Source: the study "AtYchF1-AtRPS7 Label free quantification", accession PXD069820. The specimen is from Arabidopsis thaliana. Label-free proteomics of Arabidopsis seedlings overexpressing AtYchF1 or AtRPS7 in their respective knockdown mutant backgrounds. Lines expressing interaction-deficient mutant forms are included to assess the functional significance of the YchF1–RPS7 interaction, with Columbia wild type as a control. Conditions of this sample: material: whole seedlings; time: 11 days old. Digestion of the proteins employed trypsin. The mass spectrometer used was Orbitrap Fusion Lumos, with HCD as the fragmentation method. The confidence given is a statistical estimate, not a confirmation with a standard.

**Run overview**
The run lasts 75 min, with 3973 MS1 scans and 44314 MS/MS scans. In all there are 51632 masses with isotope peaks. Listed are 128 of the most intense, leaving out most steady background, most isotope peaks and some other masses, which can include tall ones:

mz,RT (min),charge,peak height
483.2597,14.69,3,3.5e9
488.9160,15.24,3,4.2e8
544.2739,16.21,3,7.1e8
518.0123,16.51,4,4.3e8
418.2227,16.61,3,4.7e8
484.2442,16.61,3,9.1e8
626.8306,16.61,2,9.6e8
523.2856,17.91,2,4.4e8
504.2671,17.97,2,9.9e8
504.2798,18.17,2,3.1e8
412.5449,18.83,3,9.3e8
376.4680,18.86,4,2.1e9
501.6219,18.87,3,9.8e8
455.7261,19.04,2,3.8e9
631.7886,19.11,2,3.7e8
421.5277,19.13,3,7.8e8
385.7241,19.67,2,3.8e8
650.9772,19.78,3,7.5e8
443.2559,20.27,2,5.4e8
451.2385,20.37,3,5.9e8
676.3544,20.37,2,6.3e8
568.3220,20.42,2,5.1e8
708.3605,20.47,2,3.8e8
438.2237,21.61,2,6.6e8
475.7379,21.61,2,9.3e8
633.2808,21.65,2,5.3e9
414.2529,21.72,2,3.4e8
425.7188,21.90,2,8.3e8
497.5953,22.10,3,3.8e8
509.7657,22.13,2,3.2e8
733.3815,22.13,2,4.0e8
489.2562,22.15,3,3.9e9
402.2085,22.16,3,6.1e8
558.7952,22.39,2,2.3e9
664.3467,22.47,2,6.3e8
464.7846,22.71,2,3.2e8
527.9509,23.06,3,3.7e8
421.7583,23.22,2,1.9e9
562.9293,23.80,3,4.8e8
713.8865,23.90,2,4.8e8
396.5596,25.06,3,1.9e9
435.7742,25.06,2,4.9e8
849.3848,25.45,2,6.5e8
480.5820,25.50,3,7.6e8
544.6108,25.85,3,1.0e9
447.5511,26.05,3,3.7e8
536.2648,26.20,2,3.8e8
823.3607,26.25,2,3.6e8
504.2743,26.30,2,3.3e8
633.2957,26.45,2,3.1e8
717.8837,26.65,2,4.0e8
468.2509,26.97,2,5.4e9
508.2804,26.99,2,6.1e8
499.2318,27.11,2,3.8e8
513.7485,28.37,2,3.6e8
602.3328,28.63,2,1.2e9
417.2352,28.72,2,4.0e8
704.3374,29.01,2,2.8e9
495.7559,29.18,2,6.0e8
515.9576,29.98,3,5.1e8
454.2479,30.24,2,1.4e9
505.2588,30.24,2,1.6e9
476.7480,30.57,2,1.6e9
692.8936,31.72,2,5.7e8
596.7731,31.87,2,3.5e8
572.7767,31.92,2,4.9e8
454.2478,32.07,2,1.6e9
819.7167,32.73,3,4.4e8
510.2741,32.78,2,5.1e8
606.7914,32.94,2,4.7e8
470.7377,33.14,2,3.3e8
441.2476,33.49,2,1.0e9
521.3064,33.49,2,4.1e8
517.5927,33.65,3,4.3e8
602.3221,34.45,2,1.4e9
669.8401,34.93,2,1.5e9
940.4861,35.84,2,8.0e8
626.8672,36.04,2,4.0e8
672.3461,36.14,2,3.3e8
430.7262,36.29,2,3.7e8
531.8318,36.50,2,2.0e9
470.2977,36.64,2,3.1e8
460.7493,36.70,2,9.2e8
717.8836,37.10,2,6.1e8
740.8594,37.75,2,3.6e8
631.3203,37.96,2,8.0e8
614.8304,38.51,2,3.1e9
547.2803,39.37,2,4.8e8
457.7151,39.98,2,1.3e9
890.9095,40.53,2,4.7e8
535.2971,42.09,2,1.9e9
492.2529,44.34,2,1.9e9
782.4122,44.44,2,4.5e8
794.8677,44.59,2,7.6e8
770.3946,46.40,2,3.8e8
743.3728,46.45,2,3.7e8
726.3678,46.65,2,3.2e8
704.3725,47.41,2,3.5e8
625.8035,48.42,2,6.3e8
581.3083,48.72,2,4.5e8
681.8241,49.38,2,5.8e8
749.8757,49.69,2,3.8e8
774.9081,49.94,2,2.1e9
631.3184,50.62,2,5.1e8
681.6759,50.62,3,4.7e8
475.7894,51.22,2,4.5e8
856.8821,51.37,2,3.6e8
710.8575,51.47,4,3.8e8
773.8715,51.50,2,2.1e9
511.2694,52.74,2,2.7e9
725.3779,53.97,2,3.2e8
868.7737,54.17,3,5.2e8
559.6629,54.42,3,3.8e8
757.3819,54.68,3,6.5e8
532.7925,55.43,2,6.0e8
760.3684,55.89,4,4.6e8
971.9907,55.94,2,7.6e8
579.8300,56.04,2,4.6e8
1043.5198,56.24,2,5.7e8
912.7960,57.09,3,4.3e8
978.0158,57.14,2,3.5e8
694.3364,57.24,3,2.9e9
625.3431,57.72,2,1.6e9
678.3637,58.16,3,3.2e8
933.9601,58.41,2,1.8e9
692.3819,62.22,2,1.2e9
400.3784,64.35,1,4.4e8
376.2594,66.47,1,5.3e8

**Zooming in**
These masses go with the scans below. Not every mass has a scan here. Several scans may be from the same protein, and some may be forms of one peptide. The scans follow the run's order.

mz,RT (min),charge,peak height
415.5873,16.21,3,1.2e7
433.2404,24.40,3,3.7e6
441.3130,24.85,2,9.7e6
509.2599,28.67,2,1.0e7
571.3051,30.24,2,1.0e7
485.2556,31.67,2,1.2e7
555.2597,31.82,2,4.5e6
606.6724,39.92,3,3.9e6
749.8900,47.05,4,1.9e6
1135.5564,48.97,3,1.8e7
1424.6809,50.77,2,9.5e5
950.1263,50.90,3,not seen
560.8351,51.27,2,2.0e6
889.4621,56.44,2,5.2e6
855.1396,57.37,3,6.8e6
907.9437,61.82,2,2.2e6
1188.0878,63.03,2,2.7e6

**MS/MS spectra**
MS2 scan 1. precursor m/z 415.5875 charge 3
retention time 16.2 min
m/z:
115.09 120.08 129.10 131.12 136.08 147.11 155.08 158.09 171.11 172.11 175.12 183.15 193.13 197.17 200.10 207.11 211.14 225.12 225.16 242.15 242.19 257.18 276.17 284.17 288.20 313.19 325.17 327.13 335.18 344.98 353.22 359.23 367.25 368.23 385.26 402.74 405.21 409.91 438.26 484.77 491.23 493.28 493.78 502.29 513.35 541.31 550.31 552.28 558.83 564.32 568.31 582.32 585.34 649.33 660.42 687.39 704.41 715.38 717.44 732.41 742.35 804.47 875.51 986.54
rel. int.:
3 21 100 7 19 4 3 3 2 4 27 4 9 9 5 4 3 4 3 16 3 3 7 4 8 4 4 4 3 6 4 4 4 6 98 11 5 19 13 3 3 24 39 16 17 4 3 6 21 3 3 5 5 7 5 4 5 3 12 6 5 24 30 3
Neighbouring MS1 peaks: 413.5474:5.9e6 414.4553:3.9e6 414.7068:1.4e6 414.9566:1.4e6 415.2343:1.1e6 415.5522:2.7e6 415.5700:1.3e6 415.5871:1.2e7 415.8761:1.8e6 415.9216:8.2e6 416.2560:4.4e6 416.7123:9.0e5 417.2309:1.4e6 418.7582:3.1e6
Marked peaks:
175.12 → y1 +R
288.20 → y2 +L
385.26 → y3 +P
193.13 → y3++
513.35 → y4 +K
257.18 → y4++
660.42 → y5 +F
717.44 → y6 +G
359.23 → y6++
804.47 → y7 +S
402.74 → y7++
875.51 → y8 +A
438.26 → y8++
502.29 → y9++ +Q
558.83 → y10++ +L
242.19 → b2 +KL
585.34 → b6
732.41 → b7 +F
158.09 → y1-NH3
367.25 → y3-H2O
368.23 → y3-NH3
986.54 → y9-NH3
493.28 → y9-H2O++
493.78 → y9-NH3++
225.16 → b2-NH3
353.22 → b3-NH3
568.31 → b6-NH3
284.17 → b6-H2O++
715.38 → b7-NH3
704.41 → a7
409.91 → prec-NH3+++
172.11 → int(QA-CO)
183.15 → int(PL-CO)
200.10 → int(QA)
211.14 → int(PL)
242.15 → int(LQ)
276.17 → int(FK)
313.19 → int(LQA)
120.08 → imm(F)
Candidate sequences:
#1 KLQASGFKPLR 99%
Source protein: N-acyl-aliphatic-L-amino acid amidohydrolase (AT9943_LOCUS17832, A0A7G2F449)

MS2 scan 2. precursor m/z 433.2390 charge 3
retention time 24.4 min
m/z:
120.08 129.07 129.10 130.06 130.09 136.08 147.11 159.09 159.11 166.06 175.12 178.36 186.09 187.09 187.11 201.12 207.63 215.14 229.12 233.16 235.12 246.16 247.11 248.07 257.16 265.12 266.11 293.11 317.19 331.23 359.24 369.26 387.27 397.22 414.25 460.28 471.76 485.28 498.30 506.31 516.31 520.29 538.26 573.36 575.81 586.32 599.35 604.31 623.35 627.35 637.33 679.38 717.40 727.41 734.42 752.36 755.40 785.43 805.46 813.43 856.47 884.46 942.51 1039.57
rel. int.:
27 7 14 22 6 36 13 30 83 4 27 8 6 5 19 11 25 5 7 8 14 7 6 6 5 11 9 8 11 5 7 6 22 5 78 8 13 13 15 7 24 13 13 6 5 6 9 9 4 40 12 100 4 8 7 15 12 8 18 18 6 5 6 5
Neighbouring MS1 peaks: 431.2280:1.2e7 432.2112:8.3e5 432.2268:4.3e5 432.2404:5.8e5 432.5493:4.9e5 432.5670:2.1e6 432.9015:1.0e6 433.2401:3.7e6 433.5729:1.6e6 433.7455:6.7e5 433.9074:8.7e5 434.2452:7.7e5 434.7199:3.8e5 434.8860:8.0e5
Marked peaks:
175.12 → y1 +R
246.16 → y2 +A
317.19 → y3 +A
414.25 → y4 +P
207.63 → y4++
485.28 → y5 +A
369.26 → b3 +RLV
498.30 → b4 +E
627.35 → b5 +E
813.43 → b6 +W
884.46 → b7 +A
397.22 → y4-NH3
599.35 → a5
785.43 → a6
856.47 → a7
159.09 → imm(W)
Candidate sequences:
#1 RLVEEWAPAAR 99%
Source protein: N-acyl-aliphatic-L-amino acid amidohydrolase (AT9943_LOCUS17832, A0A7G2F449)

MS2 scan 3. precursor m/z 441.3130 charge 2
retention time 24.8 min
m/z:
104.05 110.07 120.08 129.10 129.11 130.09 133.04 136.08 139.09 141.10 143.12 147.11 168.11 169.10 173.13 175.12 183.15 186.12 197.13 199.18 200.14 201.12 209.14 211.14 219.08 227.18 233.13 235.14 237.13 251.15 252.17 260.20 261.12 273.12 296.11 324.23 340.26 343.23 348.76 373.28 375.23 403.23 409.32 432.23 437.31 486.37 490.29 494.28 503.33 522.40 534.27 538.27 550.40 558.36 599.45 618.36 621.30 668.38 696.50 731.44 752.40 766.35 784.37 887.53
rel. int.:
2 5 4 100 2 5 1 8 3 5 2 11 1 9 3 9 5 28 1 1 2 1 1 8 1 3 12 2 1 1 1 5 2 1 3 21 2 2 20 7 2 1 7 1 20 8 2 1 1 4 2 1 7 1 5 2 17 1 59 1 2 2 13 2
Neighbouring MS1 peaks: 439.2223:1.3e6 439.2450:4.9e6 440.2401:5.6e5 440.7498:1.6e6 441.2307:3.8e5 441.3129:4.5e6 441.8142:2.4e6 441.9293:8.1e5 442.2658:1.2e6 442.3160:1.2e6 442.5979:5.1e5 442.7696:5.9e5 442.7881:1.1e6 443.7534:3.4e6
Marked peaks:
147.11 → y1 +K
260.20 → y2 +L
373.28 → y3 +L
486.37 → y4 +L
599.45 → y5 +L
696.50 → y6 +P
348.76 → y6++
186.12 → b2 +GK
129.10 → y1-H2O
130.09 → y1-NH3
168.11 → b2-H2O
169.10 → b2-NH3
324.23 → int(PLL)
340.26 → int(LLL)
437.31 → int(PLLL)
550.40 → int(PLLLL)
Candidate sequences:
#1 GKPLLLLK 99%
Source protein: N-acyl-aliphatic-L-amino acid amidohydrolase (AT9943_LOCUS17832, A0A7G2F449)
Another precursor seems to contribute: TVHVGVLDSLKR (3+), giving y1 175.12, b2 201.12, y4 503.33, y5 618.36, y6 731.44, y8 887.53

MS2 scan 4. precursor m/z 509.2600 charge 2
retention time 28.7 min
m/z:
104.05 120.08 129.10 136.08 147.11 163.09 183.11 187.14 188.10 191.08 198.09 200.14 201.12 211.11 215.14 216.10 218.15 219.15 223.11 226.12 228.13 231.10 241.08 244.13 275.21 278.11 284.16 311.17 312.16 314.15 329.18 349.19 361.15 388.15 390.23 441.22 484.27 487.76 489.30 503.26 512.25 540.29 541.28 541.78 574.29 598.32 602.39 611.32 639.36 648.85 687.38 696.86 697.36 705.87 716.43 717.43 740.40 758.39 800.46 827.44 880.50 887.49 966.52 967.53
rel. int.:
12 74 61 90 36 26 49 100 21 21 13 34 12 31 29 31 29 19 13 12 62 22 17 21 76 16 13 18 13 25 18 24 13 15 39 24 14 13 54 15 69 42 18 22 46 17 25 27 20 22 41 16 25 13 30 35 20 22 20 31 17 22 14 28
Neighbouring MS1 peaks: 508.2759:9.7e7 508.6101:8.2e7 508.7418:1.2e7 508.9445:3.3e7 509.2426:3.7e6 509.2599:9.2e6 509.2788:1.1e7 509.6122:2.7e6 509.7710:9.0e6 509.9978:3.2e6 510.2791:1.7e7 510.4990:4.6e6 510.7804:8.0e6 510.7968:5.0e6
Marked peaks:
441.22 → y3 +HER
540.29 → y4 +V
639.36 → y5 +V
740.40 → y6 +T
827.44 → y7 +S
191.08 → b1 +[Carbamyl]-F
278.11 → b2 +S
361.15 → b3-H2O
163.09 → a1
120.08 → imm(F)
Candidate sequences:
#1 [Carbamyl]-FSTVVHER 65%
Source protein: Catalase-3 (CAT3, Q42547), if the peptide is right

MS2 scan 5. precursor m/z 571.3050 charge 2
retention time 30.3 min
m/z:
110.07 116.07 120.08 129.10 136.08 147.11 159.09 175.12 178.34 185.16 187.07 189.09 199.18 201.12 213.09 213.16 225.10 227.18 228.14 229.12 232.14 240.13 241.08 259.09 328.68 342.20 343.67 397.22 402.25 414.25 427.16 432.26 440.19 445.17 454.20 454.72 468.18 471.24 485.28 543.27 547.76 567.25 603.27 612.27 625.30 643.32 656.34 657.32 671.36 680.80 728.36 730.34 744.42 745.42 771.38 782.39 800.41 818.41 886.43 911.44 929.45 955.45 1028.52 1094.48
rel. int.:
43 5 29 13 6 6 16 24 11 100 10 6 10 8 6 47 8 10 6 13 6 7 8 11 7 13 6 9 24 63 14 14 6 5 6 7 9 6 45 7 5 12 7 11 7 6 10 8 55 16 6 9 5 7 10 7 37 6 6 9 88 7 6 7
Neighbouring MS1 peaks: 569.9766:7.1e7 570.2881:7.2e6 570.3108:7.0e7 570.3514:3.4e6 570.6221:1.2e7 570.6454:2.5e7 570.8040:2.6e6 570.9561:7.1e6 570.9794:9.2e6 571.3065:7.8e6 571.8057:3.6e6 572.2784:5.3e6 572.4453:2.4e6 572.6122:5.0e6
Compared with scan 2, the neutral mass is about 156.10 Da lighter. Recurring here: scan 2's y1, y4 and y5. Shifted by that mass: scan 2's b3 to 213.16 (b2 here), b4 to 342.20 (b3 here), b5 to 471.24 (b4 here), b7 to 728.36 (b6 here).
Marked peaks:
175.12 → y1 +R
414.25 → y4 +PAA
485.28 → y5 +A
671.36 → y6 +W
800.41 → y7 +E
929.45 → y8 +E
1028.52 → y9 +V
213.16 → b2 +LV
342.20 → b3 +E
471.24 → b4 +E
728.36 → b6 +WA
397.22 → y4-NH3
782.39 → y7-H2O
911.44 → y8-H2O
185.16 → a2
201.12 → int(VE-CO)
229.12 → int(VE)
240.13 → int(APA)
241.08 → int(EE-H2O)
259.09 → int(EE)
427.16 → int(EEW-H2O)
445.17 → int(EEW)
159.09 → imm(W)
Candidate sequences:
#1 LVEEWAPAAR 99%
Source protein: N-acyl-aliphatic-L-amino acid amidohydrolase (AT9943_LOCUS17832, A0A7G2F449)

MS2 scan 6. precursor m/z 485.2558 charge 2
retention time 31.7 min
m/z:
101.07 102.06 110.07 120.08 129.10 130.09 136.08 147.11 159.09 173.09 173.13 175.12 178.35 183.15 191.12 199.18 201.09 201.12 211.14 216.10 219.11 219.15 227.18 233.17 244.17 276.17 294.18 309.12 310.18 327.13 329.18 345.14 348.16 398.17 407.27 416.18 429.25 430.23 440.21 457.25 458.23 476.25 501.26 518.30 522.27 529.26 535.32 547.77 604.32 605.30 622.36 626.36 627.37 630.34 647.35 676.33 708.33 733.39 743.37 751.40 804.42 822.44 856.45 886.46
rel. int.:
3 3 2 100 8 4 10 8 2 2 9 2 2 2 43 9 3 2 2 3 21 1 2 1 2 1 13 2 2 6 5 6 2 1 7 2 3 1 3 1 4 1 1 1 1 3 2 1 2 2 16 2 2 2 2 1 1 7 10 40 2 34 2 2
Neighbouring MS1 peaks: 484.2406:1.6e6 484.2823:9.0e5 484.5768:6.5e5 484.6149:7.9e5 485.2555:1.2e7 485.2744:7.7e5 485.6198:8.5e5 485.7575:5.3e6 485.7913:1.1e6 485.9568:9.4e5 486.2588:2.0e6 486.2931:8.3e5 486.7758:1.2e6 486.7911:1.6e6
Marked peaks:
147.11 → y1 +K
294.18 → y2 +F
407.27 → y3 +L
535.32 → y4 +Q
622.36 → y5 +S
751.40 → y6 +E
822.44 → y7 +A
219.11 → b2 +FA
348.16 → b3 +E
676.33 → b6 +SQL
129.10 → y1-H2O
130.09 → y1-NH3
276.17 → y2-H2O
518.30 → y4-NH3
733.39 → y6-H2O
804.42 → y7-H2O
191.12 → a2
476.25 → prec-H2O++
173.09 → int(AE-CO)
201.09 → int(AE)
216.10 → int(SQ)
327.13 → int(ESQ-H2O)
329.18 → int(SQL)
345.14 → int(ESQ)
416.18 → int(AESQ)
458.23 → int(ESQL)
101.07 → imm(Q)
102.06 → imm(E)
120.08 → imm(F)
Candidate sequences:
#1 FAESQLFK 99%
Source protein: N-acyl-aliphatic-L-amino acid amidohydrolase (AT9943_LOCUS17832, A0A7G2F449)

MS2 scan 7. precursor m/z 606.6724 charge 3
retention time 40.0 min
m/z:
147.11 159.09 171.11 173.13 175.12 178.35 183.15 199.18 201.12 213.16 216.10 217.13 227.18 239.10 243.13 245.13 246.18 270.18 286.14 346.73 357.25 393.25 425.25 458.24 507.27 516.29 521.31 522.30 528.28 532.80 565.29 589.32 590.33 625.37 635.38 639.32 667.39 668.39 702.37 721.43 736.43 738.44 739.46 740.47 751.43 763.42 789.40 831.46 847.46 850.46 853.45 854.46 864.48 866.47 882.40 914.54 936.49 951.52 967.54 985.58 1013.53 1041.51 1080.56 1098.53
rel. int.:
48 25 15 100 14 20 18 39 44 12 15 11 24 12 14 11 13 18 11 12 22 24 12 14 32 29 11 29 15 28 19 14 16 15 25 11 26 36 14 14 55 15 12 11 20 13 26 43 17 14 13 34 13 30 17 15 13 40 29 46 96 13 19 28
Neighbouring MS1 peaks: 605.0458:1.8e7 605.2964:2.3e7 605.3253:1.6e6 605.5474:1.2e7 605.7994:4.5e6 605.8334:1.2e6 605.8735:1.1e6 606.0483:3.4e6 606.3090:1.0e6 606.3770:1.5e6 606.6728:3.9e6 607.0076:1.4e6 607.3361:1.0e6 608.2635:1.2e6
Marked peaks:
147.11 → y1 +K
246.18 → y2 +V
393.25 → y3 +F
522.30 → y4 +E
635.38 → y5 +I
736.43 → y6 +T
864.48 → y7 +Q
951.52 → y8 +S
1080.56 → y9 +E
425.25 → b4
625.37 → b6 +LS
847.46 → y7-NH3
521.31 → b5-NH3
721.43 → b7-NH3
850.46 → b8-NH3
Candidate sequences:
#1 QAKPLSLESQTIEFVK 99%
Source protein: N-acyl-aliphatic-L-amino acid amidohydrolase (AT9943_LOCUS17832, A0A7G2F449)

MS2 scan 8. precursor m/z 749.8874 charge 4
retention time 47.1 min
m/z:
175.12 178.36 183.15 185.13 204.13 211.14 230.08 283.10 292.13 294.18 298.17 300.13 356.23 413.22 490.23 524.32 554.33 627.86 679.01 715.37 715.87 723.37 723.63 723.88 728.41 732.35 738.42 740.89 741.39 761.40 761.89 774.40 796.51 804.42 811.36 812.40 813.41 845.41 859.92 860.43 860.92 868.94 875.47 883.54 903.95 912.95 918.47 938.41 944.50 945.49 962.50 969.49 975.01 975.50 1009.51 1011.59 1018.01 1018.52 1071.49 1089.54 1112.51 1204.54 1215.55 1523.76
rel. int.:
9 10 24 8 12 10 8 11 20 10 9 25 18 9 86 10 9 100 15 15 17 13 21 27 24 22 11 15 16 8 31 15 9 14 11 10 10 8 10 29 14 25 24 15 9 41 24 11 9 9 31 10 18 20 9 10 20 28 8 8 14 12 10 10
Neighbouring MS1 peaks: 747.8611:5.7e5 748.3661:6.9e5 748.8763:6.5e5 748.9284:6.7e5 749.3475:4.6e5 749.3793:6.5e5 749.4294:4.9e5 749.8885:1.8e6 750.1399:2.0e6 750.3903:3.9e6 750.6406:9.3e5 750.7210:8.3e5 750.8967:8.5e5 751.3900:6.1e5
Marked peaks:
204.13 → y2 +GK
723.37 → y6
860.43 → y7 +H
1112.51 → y9 +HD
761.89 → y13++
912.95 → y16++ +SNT
969.49 → y17++ +I
1018.01 → y18++ +P
679.01 → y18+++
356.23 → b4
524.32 → b6 +PA
728.41 → b8 +FG
875.47 → b9 +F
962.50 → b10 +S
860.92 → y15-NH3++
903.95 → y16-H2O++
1009.51 → y18-NH3++
944.50 → b10-H2O
945.49 → b10-NH3
298.17 → int(SPI)
1018.52 → y18++ isotope
Candidate sequences:
#1 KAGVPAFGFSPISNTPSLLHDHNEYLGK 90%
Source protein: N-acyl-aliphatic-L-amino acid amidohydrolase (AT9943_LOCUS17832, A0A7G2F449)

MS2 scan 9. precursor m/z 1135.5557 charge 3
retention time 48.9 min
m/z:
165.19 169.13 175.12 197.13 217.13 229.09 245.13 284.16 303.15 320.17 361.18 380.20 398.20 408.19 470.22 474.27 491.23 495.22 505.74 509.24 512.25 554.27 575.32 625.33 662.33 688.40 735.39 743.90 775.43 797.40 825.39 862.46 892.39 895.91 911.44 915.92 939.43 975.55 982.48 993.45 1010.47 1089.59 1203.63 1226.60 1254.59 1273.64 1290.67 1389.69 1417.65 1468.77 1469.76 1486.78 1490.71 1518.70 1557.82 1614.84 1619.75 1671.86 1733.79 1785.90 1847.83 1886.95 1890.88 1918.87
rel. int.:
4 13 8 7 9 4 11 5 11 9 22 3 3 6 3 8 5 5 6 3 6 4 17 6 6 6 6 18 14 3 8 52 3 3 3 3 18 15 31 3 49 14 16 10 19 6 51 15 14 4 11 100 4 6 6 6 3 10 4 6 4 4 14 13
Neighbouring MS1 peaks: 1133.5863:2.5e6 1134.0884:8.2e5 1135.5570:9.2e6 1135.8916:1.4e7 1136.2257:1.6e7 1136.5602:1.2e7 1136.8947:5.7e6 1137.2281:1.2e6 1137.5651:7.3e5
Marked peaks:
175.12 → y1 +R
361.18 → y3 +GE
474.27 → y4 +I
575.32 → y5 +T
688.40 → y6 +L
775.43 → y7 +S
862.46 → y8 +S
975.55 → y9 +I
1089.59 → y10 +N
1203.63 → y11 +N
1290.67 → y12 +S
1486.78 → y14 +PV
743.90 → y14++
1557.82 → y15 +A
1614.84 → y16 +G
1671.86 → y17 +G
1785.90 → y18 +N
1886.95 → y19 +T
320.17 → b2 +YR
662.33 → b6
825.39 → b7 +Y
939.43 → b8 +N
470.22 → b8++
1010.47 → b9 +A
505.74 → b9++
554.27 → b10++ +P
1254.59 → b11 +F
1417.65 → b12 +Y
1518.70 → b13 +T
1619.75 → b14 +T
1733.79 → b15 +N
895.91 → b16++ +G
1847.83 → b17 +G
1918.87 → b18 +A
1273.64 → y12-NH3
1468.77 → y14-H2O
1469.76 → y14-NH3
735.39 → y14-NH3++
303.15 → b2-NH3
993.45 → b9-NH3
915.92 → b17-NH3++
797.40 → a7
911.44 → a8
982.48 → a9
1226.60 → a11
1490.71 → a13
1890.88 → a18
169.13 → int(PV-CO)
197.13 → int(PV)
217.13 → int(PF-CO)
229.09 → int(NN)
245.13 → int(PF)
284.16 → int(PVS)
398.20 → int(PVSN)
408.19 → int(PFY)
509.24 → int(PFYT)
512.25 → int(PVSNN)
625.33 → int(PVSNNI)
Candidate sequences:
#1 YRPSSAYNAPFYTTNGGAPVSNNISSLTIGER 99%
Source protein: Catalase-3 (CAT3, Q42547)

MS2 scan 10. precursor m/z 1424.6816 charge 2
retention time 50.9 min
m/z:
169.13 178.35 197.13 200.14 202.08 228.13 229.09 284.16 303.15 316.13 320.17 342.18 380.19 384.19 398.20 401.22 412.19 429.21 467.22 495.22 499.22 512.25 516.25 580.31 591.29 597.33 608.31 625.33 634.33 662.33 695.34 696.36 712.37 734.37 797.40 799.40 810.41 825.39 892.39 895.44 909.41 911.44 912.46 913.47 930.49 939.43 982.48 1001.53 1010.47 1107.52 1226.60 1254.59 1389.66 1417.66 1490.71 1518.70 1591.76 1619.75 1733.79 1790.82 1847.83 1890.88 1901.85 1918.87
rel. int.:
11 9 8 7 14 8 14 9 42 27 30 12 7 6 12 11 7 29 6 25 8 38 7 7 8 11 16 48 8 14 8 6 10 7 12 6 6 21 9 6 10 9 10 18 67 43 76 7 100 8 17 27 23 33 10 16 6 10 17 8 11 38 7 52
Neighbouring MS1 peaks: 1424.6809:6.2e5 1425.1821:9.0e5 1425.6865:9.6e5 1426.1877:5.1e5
Relative to scan 9, the neutral mass is about 556.30 Da lighter. The peaks in common include scan 9's b9, b11, b12, b13, b14, b15, b17 and b18. Shifted by that mass: that scan's y12 to 734.37 (y7 here), y14 to 930.49 (y9 here), y15 to 1001.53 (y10 here).
Marked peaks:
734.37 → y7
930.49 → y9 +PV
1001.53 → y10 +A
320.17 → b2 +YR
591.29 → b5 +PSS
662.33 → b6 +A
825.39 → b7 +Y
939.43 → b8 +N
1010.47 → b9 +A
1107.52 → b10 +P
1254.59 → b11 +F
1417.66 → b12 +Y
1518.70 → b13 +T
1619.75 → b14 +T
1733.79 → b15 +N
1790.82 → b16 +G
1847.83 → b17 +G
1918.87 → b18 +A
913.47 → y9-NH3
303.15 → b2-NH3
1901.85 → b18-NH3
634.33 → a6
797.40 → a7
911.44 → a8
982.48 → a9
1226.60 → a11
1389.66 → a12
1490.71 → a13
1591.76 → a14
1890.88 → a18
169.13 → int(PV-CO)
197.13 → int(PV)
200.14 → int(NI-CO)
202.08 → int(SN)
228.13 → int(NI)
229.09 → int(NN)
284.16 → int(PVS)
316.13 → int(SNN)
342.18 → int(NNI)
398.20 → int(PVSN)
412.19 → int(FYT)
429.21 → int(SNNI)
512.25 → int(PVSNN)
625.33 → int(PVSNNI)
Candidate sequences:
#1 YRPSSAYNAPFYTTNGGAPVSNNISSL 99%
Source protein: Catalase-3 (CAT3, Q42547)

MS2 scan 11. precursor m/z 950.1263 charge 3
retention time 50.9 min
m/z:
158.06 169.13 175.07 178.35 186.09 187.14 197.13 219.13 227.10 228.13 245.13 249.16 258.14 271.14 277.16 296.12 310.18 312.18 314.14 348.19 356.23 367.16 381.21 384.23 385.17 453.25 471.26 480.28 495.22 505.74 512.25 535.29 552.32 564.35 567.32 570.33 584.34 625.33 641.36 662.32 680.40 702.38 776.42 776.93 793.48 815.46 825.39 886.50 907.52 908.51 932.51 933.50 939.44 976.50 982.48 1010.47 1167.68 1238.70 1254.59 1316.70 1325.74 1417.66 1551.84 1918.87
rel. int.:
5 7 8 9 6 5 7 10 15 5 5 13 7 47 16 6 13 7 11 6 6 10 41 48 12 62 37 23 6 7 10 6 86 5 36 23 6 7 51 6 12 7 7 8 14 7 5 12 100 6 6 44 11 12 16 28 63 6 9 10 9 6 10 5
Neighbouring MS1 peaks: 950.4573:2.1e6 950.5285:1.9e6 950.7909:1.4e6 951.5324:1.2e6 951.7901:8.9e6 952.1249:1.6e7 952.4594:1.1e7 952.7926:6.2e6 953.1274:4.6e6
Same neutral mass as scan 10, in a different charge state and at about the same time. Recurring here: scan 10's b6, b7, b8, b9, b11, b12 and b18.
Marked peaks:
219.13 → y2 +SL
662.32 → b6
825.39 → b7 +Y
939.44 → b8 +N
1010.47 → b9 +A
505.74 → b9++
1254.59 → b11 +PF
1417.66 → b12 +Y
1918.87 → b18
982.48 → a9
Candidate sequences:
#1 YRPSSAYNAPFYTTNGGAPVSNNISSL 90%
Source protein: Catalase-3 (CAT3, Q42547)

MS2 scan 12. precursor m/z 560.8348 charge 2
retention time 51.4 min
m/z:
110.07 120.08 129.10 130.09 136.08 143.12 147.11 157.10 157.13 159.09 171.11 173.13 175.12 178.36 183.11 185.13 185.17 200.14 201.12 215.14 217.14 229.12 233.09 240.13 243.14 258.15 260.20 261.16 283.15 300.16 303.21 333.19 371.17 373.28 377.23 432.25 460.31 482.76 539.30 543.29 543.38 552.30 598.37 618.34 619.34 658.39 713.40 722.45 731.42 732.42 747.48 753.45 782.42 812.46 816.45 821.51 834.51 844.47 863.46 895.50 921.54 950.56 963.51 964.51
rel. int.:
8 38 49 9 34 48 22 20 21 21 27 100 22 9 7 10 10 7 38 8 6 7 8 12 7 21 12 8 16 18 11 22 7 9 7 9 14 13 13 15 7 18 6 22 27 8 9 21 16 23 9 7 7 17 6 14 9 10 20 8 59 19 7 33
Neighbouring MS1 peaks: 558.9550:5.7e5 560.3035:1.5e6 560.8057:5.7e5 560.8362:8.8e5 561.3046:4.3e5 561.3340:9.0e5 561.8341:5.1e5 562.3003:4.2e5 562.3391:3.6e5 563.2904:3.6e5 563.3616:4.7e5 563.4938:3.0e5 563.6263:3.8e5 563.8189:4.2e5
Marked peaks:
147.11 → y1 +K
260.20 → y2 +I
373.28 → y3 +I
460.31 → y4 +S
722.45 → y6 +YV
821.51 → y7 +V
950.56 → y8 +E
171.11 → b2 +GI
300.16 → b3 +E
129.10 → y1-H2O
130.09 → y1-NH3
143.12 → a2
136.08 → imm(Y)
Candidate sequences:
#1 GIEVYVSIIK 99%
Source protein: N-acyl-aliphatic-L-amino acid amidohydrolase (AT9943_LOCUS17832, A0A7G2F449)

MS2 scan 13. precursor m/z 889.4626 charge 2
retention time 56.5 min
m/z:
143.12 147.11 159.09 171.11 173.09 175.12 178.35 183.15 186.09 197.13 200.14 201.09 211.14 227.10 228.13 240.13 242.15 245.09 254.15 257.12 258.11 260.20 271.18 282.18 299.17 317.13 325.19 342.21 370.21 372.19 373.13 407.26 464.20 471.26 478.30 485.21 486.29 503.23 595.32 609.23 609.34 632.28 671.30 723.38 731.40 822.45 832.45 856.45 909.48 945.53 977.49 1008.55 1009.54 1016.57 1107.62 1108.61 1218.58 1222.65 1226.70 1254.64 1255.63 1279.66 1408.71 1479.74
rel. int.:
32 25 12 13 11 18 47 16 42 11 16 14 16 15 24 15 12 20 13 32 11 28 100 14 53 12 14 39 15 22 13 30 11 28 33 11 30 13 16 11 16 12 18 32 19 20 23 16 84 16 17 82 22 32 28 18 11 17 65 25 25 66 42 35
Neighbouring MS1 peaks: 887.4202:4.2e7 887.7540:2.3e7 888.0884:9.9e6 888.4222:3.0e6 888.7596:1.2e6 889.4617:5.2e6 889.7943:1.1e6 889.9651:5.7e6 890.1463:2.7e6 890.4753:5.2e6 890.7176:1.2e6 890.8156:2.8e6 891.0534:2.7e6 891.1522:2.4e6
Marked peaks:
147.11 → y1 +K
260.20 → y2 +L
407.26 → y3 +F
478.30 → y4 +A
609.34 → y5 +M
723.38 → y6 +N
822.45 → y7 +V
909.48 → y8 +S
1008.55 → y9 +V
1107.62 → y10 +V
1222.65 → y11 +D
1279.66 → y12 +G
1408.71 → y13 +E
1479.74 → y14 +A
186.09 → b3 +AGG
299.17 → b4 +I
370.21 → b5 +A
671.30 → b8 +EGD
271.18 → a4
342.21 → a5
143.12 → int(GI-CO)
171.11 → int(GI)
173.09 → int(AE-CO)
201.09 → int(AE)
228.13 → int(GGI)
242.15 → int(GIA)
258.11 → int(AEG)
317.13 → int(NMA)
373.13 → int(AEGD)
464.20 → int(NMAF)
Candidate sequences:
#1 AGGIAEGDVVSVNMAFLK 99%
Source protein: N-acyl-aliphatic-L-amino acid amidohydrolase (AT9943_LOCUS17832, A0A7G2F449)

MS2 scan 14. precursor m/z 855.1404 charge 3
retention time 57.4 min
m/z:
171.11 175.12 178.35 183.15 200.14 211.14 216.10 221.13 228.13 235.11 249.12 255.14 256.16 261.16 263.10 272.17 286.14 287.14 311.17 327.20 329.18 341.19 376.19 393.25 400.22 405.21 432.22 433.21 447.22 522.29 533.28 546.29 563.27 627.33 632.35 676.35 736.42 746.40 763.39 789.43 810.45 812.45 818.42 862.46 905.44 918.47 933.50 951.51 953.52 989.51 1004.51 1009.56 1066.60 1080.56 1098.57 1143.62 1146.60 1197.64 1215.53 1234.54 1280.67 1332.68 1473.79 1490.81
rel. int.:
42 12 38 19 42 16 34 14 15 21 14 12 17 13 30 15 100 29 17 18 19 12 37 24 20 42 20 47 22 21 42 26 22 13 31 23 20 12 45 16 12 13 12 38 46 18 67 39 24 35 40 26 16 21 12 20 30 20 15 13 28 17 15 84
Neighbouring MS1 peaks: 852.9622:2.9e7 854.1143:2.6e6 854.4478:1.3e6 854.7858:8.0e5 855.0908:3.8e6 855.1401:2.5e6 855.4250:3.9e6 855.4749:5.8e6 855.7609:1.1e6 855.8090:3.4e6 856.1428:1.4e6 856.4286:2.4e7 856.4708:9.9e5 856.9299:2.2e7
Compared with scan 7, the neutral mass is about 745.40 Da heavier. Recurring here: that scan's y3, y4, y6, y8 and y9.
Marked peaks:
393.25 → y3 +FVK
522.29 → y4 +E
736.42 → y6 +TI
951.51 → y8 +SQ
1080.56 → y9 +E
1280.67 → y11 +SL
1490.81 → y13 +PL
1009.56 → y18++
171.11 → b2 +AV
286.14 → b3 +D
433.21 → b4 +F
546.29 → b5 +I
746.40 → b7 +IS
933.50 → y8-H2O
1473.79 → y13-NH3
405.21 → a4
311.17 → int(ISQ-H2O)
329.18 → int(ISQ)
376.19 → int(DFI)
400.22 → int(ISQA)
Candidate sequences:
#1 AVDFIISQAKPLSLESQTIEFVK 99%
Source protein: N-acyl-aliphatic-L-amino acid amidohydrolase (AT9943_LOCUS17832, A0A7G2F449)
Another precursor seems to contribute: GVVATTDAVEGC[Carbamidomethyl]TGVNVAVMVGGFPR (3+), giving y1 175.12, b3 256.16, y2 272.17, b4 327.20, y5 533.28, y6 632.35, y7 763.39, y8 862.46, y11 1146.60

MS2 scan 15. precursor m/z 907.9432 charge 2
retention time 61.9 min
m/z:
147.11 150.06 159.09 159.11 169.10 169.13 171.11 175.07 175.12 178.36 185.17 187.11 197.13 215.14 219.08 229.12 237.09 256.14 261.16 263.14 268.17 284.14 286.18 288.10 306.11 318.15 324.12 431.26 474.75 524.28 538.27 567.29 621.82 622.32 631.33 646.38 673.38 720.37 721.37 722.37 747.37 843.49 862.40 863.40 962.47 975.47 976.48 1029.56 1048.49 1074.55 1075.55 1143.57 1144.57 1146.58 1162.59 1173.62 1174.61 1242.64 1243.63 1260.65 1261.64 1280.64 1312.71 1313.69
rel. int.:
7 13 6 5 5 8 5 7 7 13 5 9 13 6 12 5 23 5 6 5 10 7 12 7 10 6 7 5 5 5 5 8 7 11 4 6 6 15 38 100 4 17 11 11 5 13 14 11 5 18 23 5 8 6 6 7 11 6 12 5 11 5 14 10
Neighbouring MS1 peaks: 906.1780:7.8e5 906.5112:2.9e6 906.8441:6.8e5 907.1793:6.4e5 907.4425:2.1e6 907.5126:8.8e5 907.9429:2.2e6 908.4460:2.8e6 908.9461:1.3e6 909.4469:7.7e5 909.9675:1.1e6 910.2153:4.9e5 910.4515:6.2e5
Marked peaks:
147.11 → y1 +K
431.26 → y4 +NAV
673.38 → y6 +LE
843.49 → y8 +GL
1029.56 → y9 +W
1312.71 → y11 +PW
159.09 → imm(W)
Candidate sequences:
#1 ADDSNPWWGLLENAVK 80%
Source protein: N-acyl-aliphatic-L-amino acid amidohydrolase (AT9943_LOCUS17832, A0A7G2F449), if the peptide is right

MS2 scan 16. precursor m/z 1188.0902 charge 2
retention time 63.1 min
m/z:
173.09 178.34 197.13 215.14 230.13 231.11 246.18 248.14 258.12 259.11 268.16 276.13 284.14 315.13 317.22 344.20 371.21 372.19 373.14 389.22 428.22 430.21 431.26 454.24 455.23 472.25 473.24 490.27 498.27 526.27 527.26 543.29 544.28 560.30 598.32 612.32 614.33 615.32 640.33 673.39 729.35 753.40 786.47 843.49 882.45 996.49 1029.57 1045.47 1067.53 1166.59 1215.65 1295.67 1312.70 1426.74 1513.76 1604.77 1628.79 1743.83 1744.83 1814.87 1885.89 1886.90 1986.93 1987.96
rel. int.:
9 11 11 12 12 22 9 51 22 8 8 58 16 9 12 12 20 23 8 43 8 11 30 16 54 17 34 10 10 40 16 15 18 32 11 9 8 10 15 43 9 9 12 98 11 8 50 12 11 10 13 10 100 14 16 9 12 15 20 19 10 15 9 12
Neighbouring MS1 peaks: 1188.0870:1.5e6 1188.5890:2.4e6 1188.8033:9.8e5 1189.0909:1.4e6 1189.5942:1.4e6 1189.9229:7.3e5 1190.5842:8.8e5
Marked peaks:
246.18 → y2 +VK
317.22 → y3 +A
431.26 → y4 +N
560.30 → y5 +E
673.39 → y6 +L
786.47 → y7 +L
843.49 → y8 +G
1029.57 → y9 +W
1215.65 → y10 +W
1312.70 → y11 +P
1426.74 → y12 +N
1628.79 → y14 +DS
1743.83 → y15 +D
1814.87 → y16 +A
1885.89 → y17 +A
276.13 → b2 +QF
389.22 → b3 +L
490.27 → b4 +T
1295.67 → y11-NH3
258.12 → b2-H2O
259.11 → b2-NH3
371.21 → b3-H2O
372.19 → b3-NH3
472.25 → b4-H2O
473.24 → b4-NH3
543.29 → b5-H2O
544.28 → b5-NH3
614.33 → b6-H2O
615.32 → b6-NH3
729.35 → b7-H2O
248.14 → a2
173.09 → int(TA)
197.13 → int(LT-H2O)
215.14 → int(LT)
284.14 → int(PW)
315.13 → int(ENA)
373.14 → int(AADD)
640.33 → int(PWWGL)
753.40 → int(PWWGLL)
1744.83 → y15 isotope
1886.90 → y17 isotope
Candidate sequences:
#1 QFLTAADDSNPWWGLLENAVK 99%
Source protein: N-acyl-aliphatic-L-amino acid amidohydrolase (AT9943_LOCUS17832, A0A7G2F449)

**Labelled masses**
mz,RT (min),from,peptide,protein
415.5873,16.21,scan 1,KLQASGFKPLR,N-acyl-aliphatic-L-amino acid amidohydrolase (A0A7G2F449)
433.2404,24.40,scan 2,RLVEEWAPAAR,N-acyl-aliphatic-L-amino acid amidohydrolase (A0A7G2F449)
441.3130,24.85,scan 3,GKPLLLLK,N-acyl-aliphatic-L-amino acid amidohydrolase (A0A7G2F449)
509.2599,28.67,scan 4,[Carbamyl]-FSTVVHER (uncertain),"CAT3, if the peptide is right"
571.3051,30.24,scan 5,LVEEWAPAAR,N-acyl-aliphatic-L-amino acid amidohydrolase (A0A7G2F449)
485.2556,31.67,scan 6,FAESQLFK,N-acyl-aliphatic-L-amino acid amidohydrolase (A0A7G2F449)
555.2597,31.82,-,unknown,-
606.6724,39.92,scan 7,QAKPLSLESQTIEFVK,N-acyl-aliphatic-L-amino acid amidohydrolase (A0A7G2F449)
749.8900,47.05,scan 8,KAGVPAFGFSPISNTPSLLHDHNEYLGK,N-acyl-aliphatic-L-amino acid amidohydrolase (A0A7G2F449)
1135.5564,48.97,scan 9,YRPSSAYNAPFYTTNGGAPVSNNISSLTIGER,CAT3
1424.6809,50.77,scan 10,YRPSSAYNAPFYTTNGGAPVSNNISSL,CAT3
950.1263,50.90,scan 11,YRPSSAYNAPFYTTNGGAPVSNNISSL,CAT3
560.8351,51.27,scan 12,GIEVYVSIIK,N-acyl-aliphatic-L-amino acid amidohydrolase (A0A7G2F449)
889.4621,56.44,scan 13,AGGIAEGDVVSVNMAFLK,N-acyl-aliphatic-L-amino acid amidohydrolase (A0A7G2F449)
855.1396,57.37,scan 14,AVDFIISQAKPLSLESQTIEFVK,N-acyl-aliphatic-L-amino acid amidohydrolase (A0A7G2F449)
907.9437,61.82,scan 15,ADDSNPWWGLLENAVK (uncertain),"N-acyl-aliphatic-L-amino acid amidohydrolase (A0A7G2F449), if the peptide is right"
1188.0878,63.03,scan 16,QFLTAADDSNPWWGLLENAVK,N-acyl-aliphatic-L-amino acid amidohydrolase (A0A7G2F449)

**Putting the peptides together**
- Scans 1, 2, 3, 5, 6, 7, 8, 12, 13, 14 and 16: 11 peptides of N-acyl-aliphatic-L-amino acid amidohydrolase (AT9943_LOCUS17832, A0A7G2F449). These scans cover residues 165-195, 258-268, 289-296, 370-387, 425-435, 449-469, 492-519 and 525-534 of its 549 residues. Scan 15 may belong here too.
- Scans 9, 10 and 11: 2 peptides of Catalase-3 (CAT3, Q42547). These scans cover residues 6-37 of its 492 residues. Scan 4 may belong here too.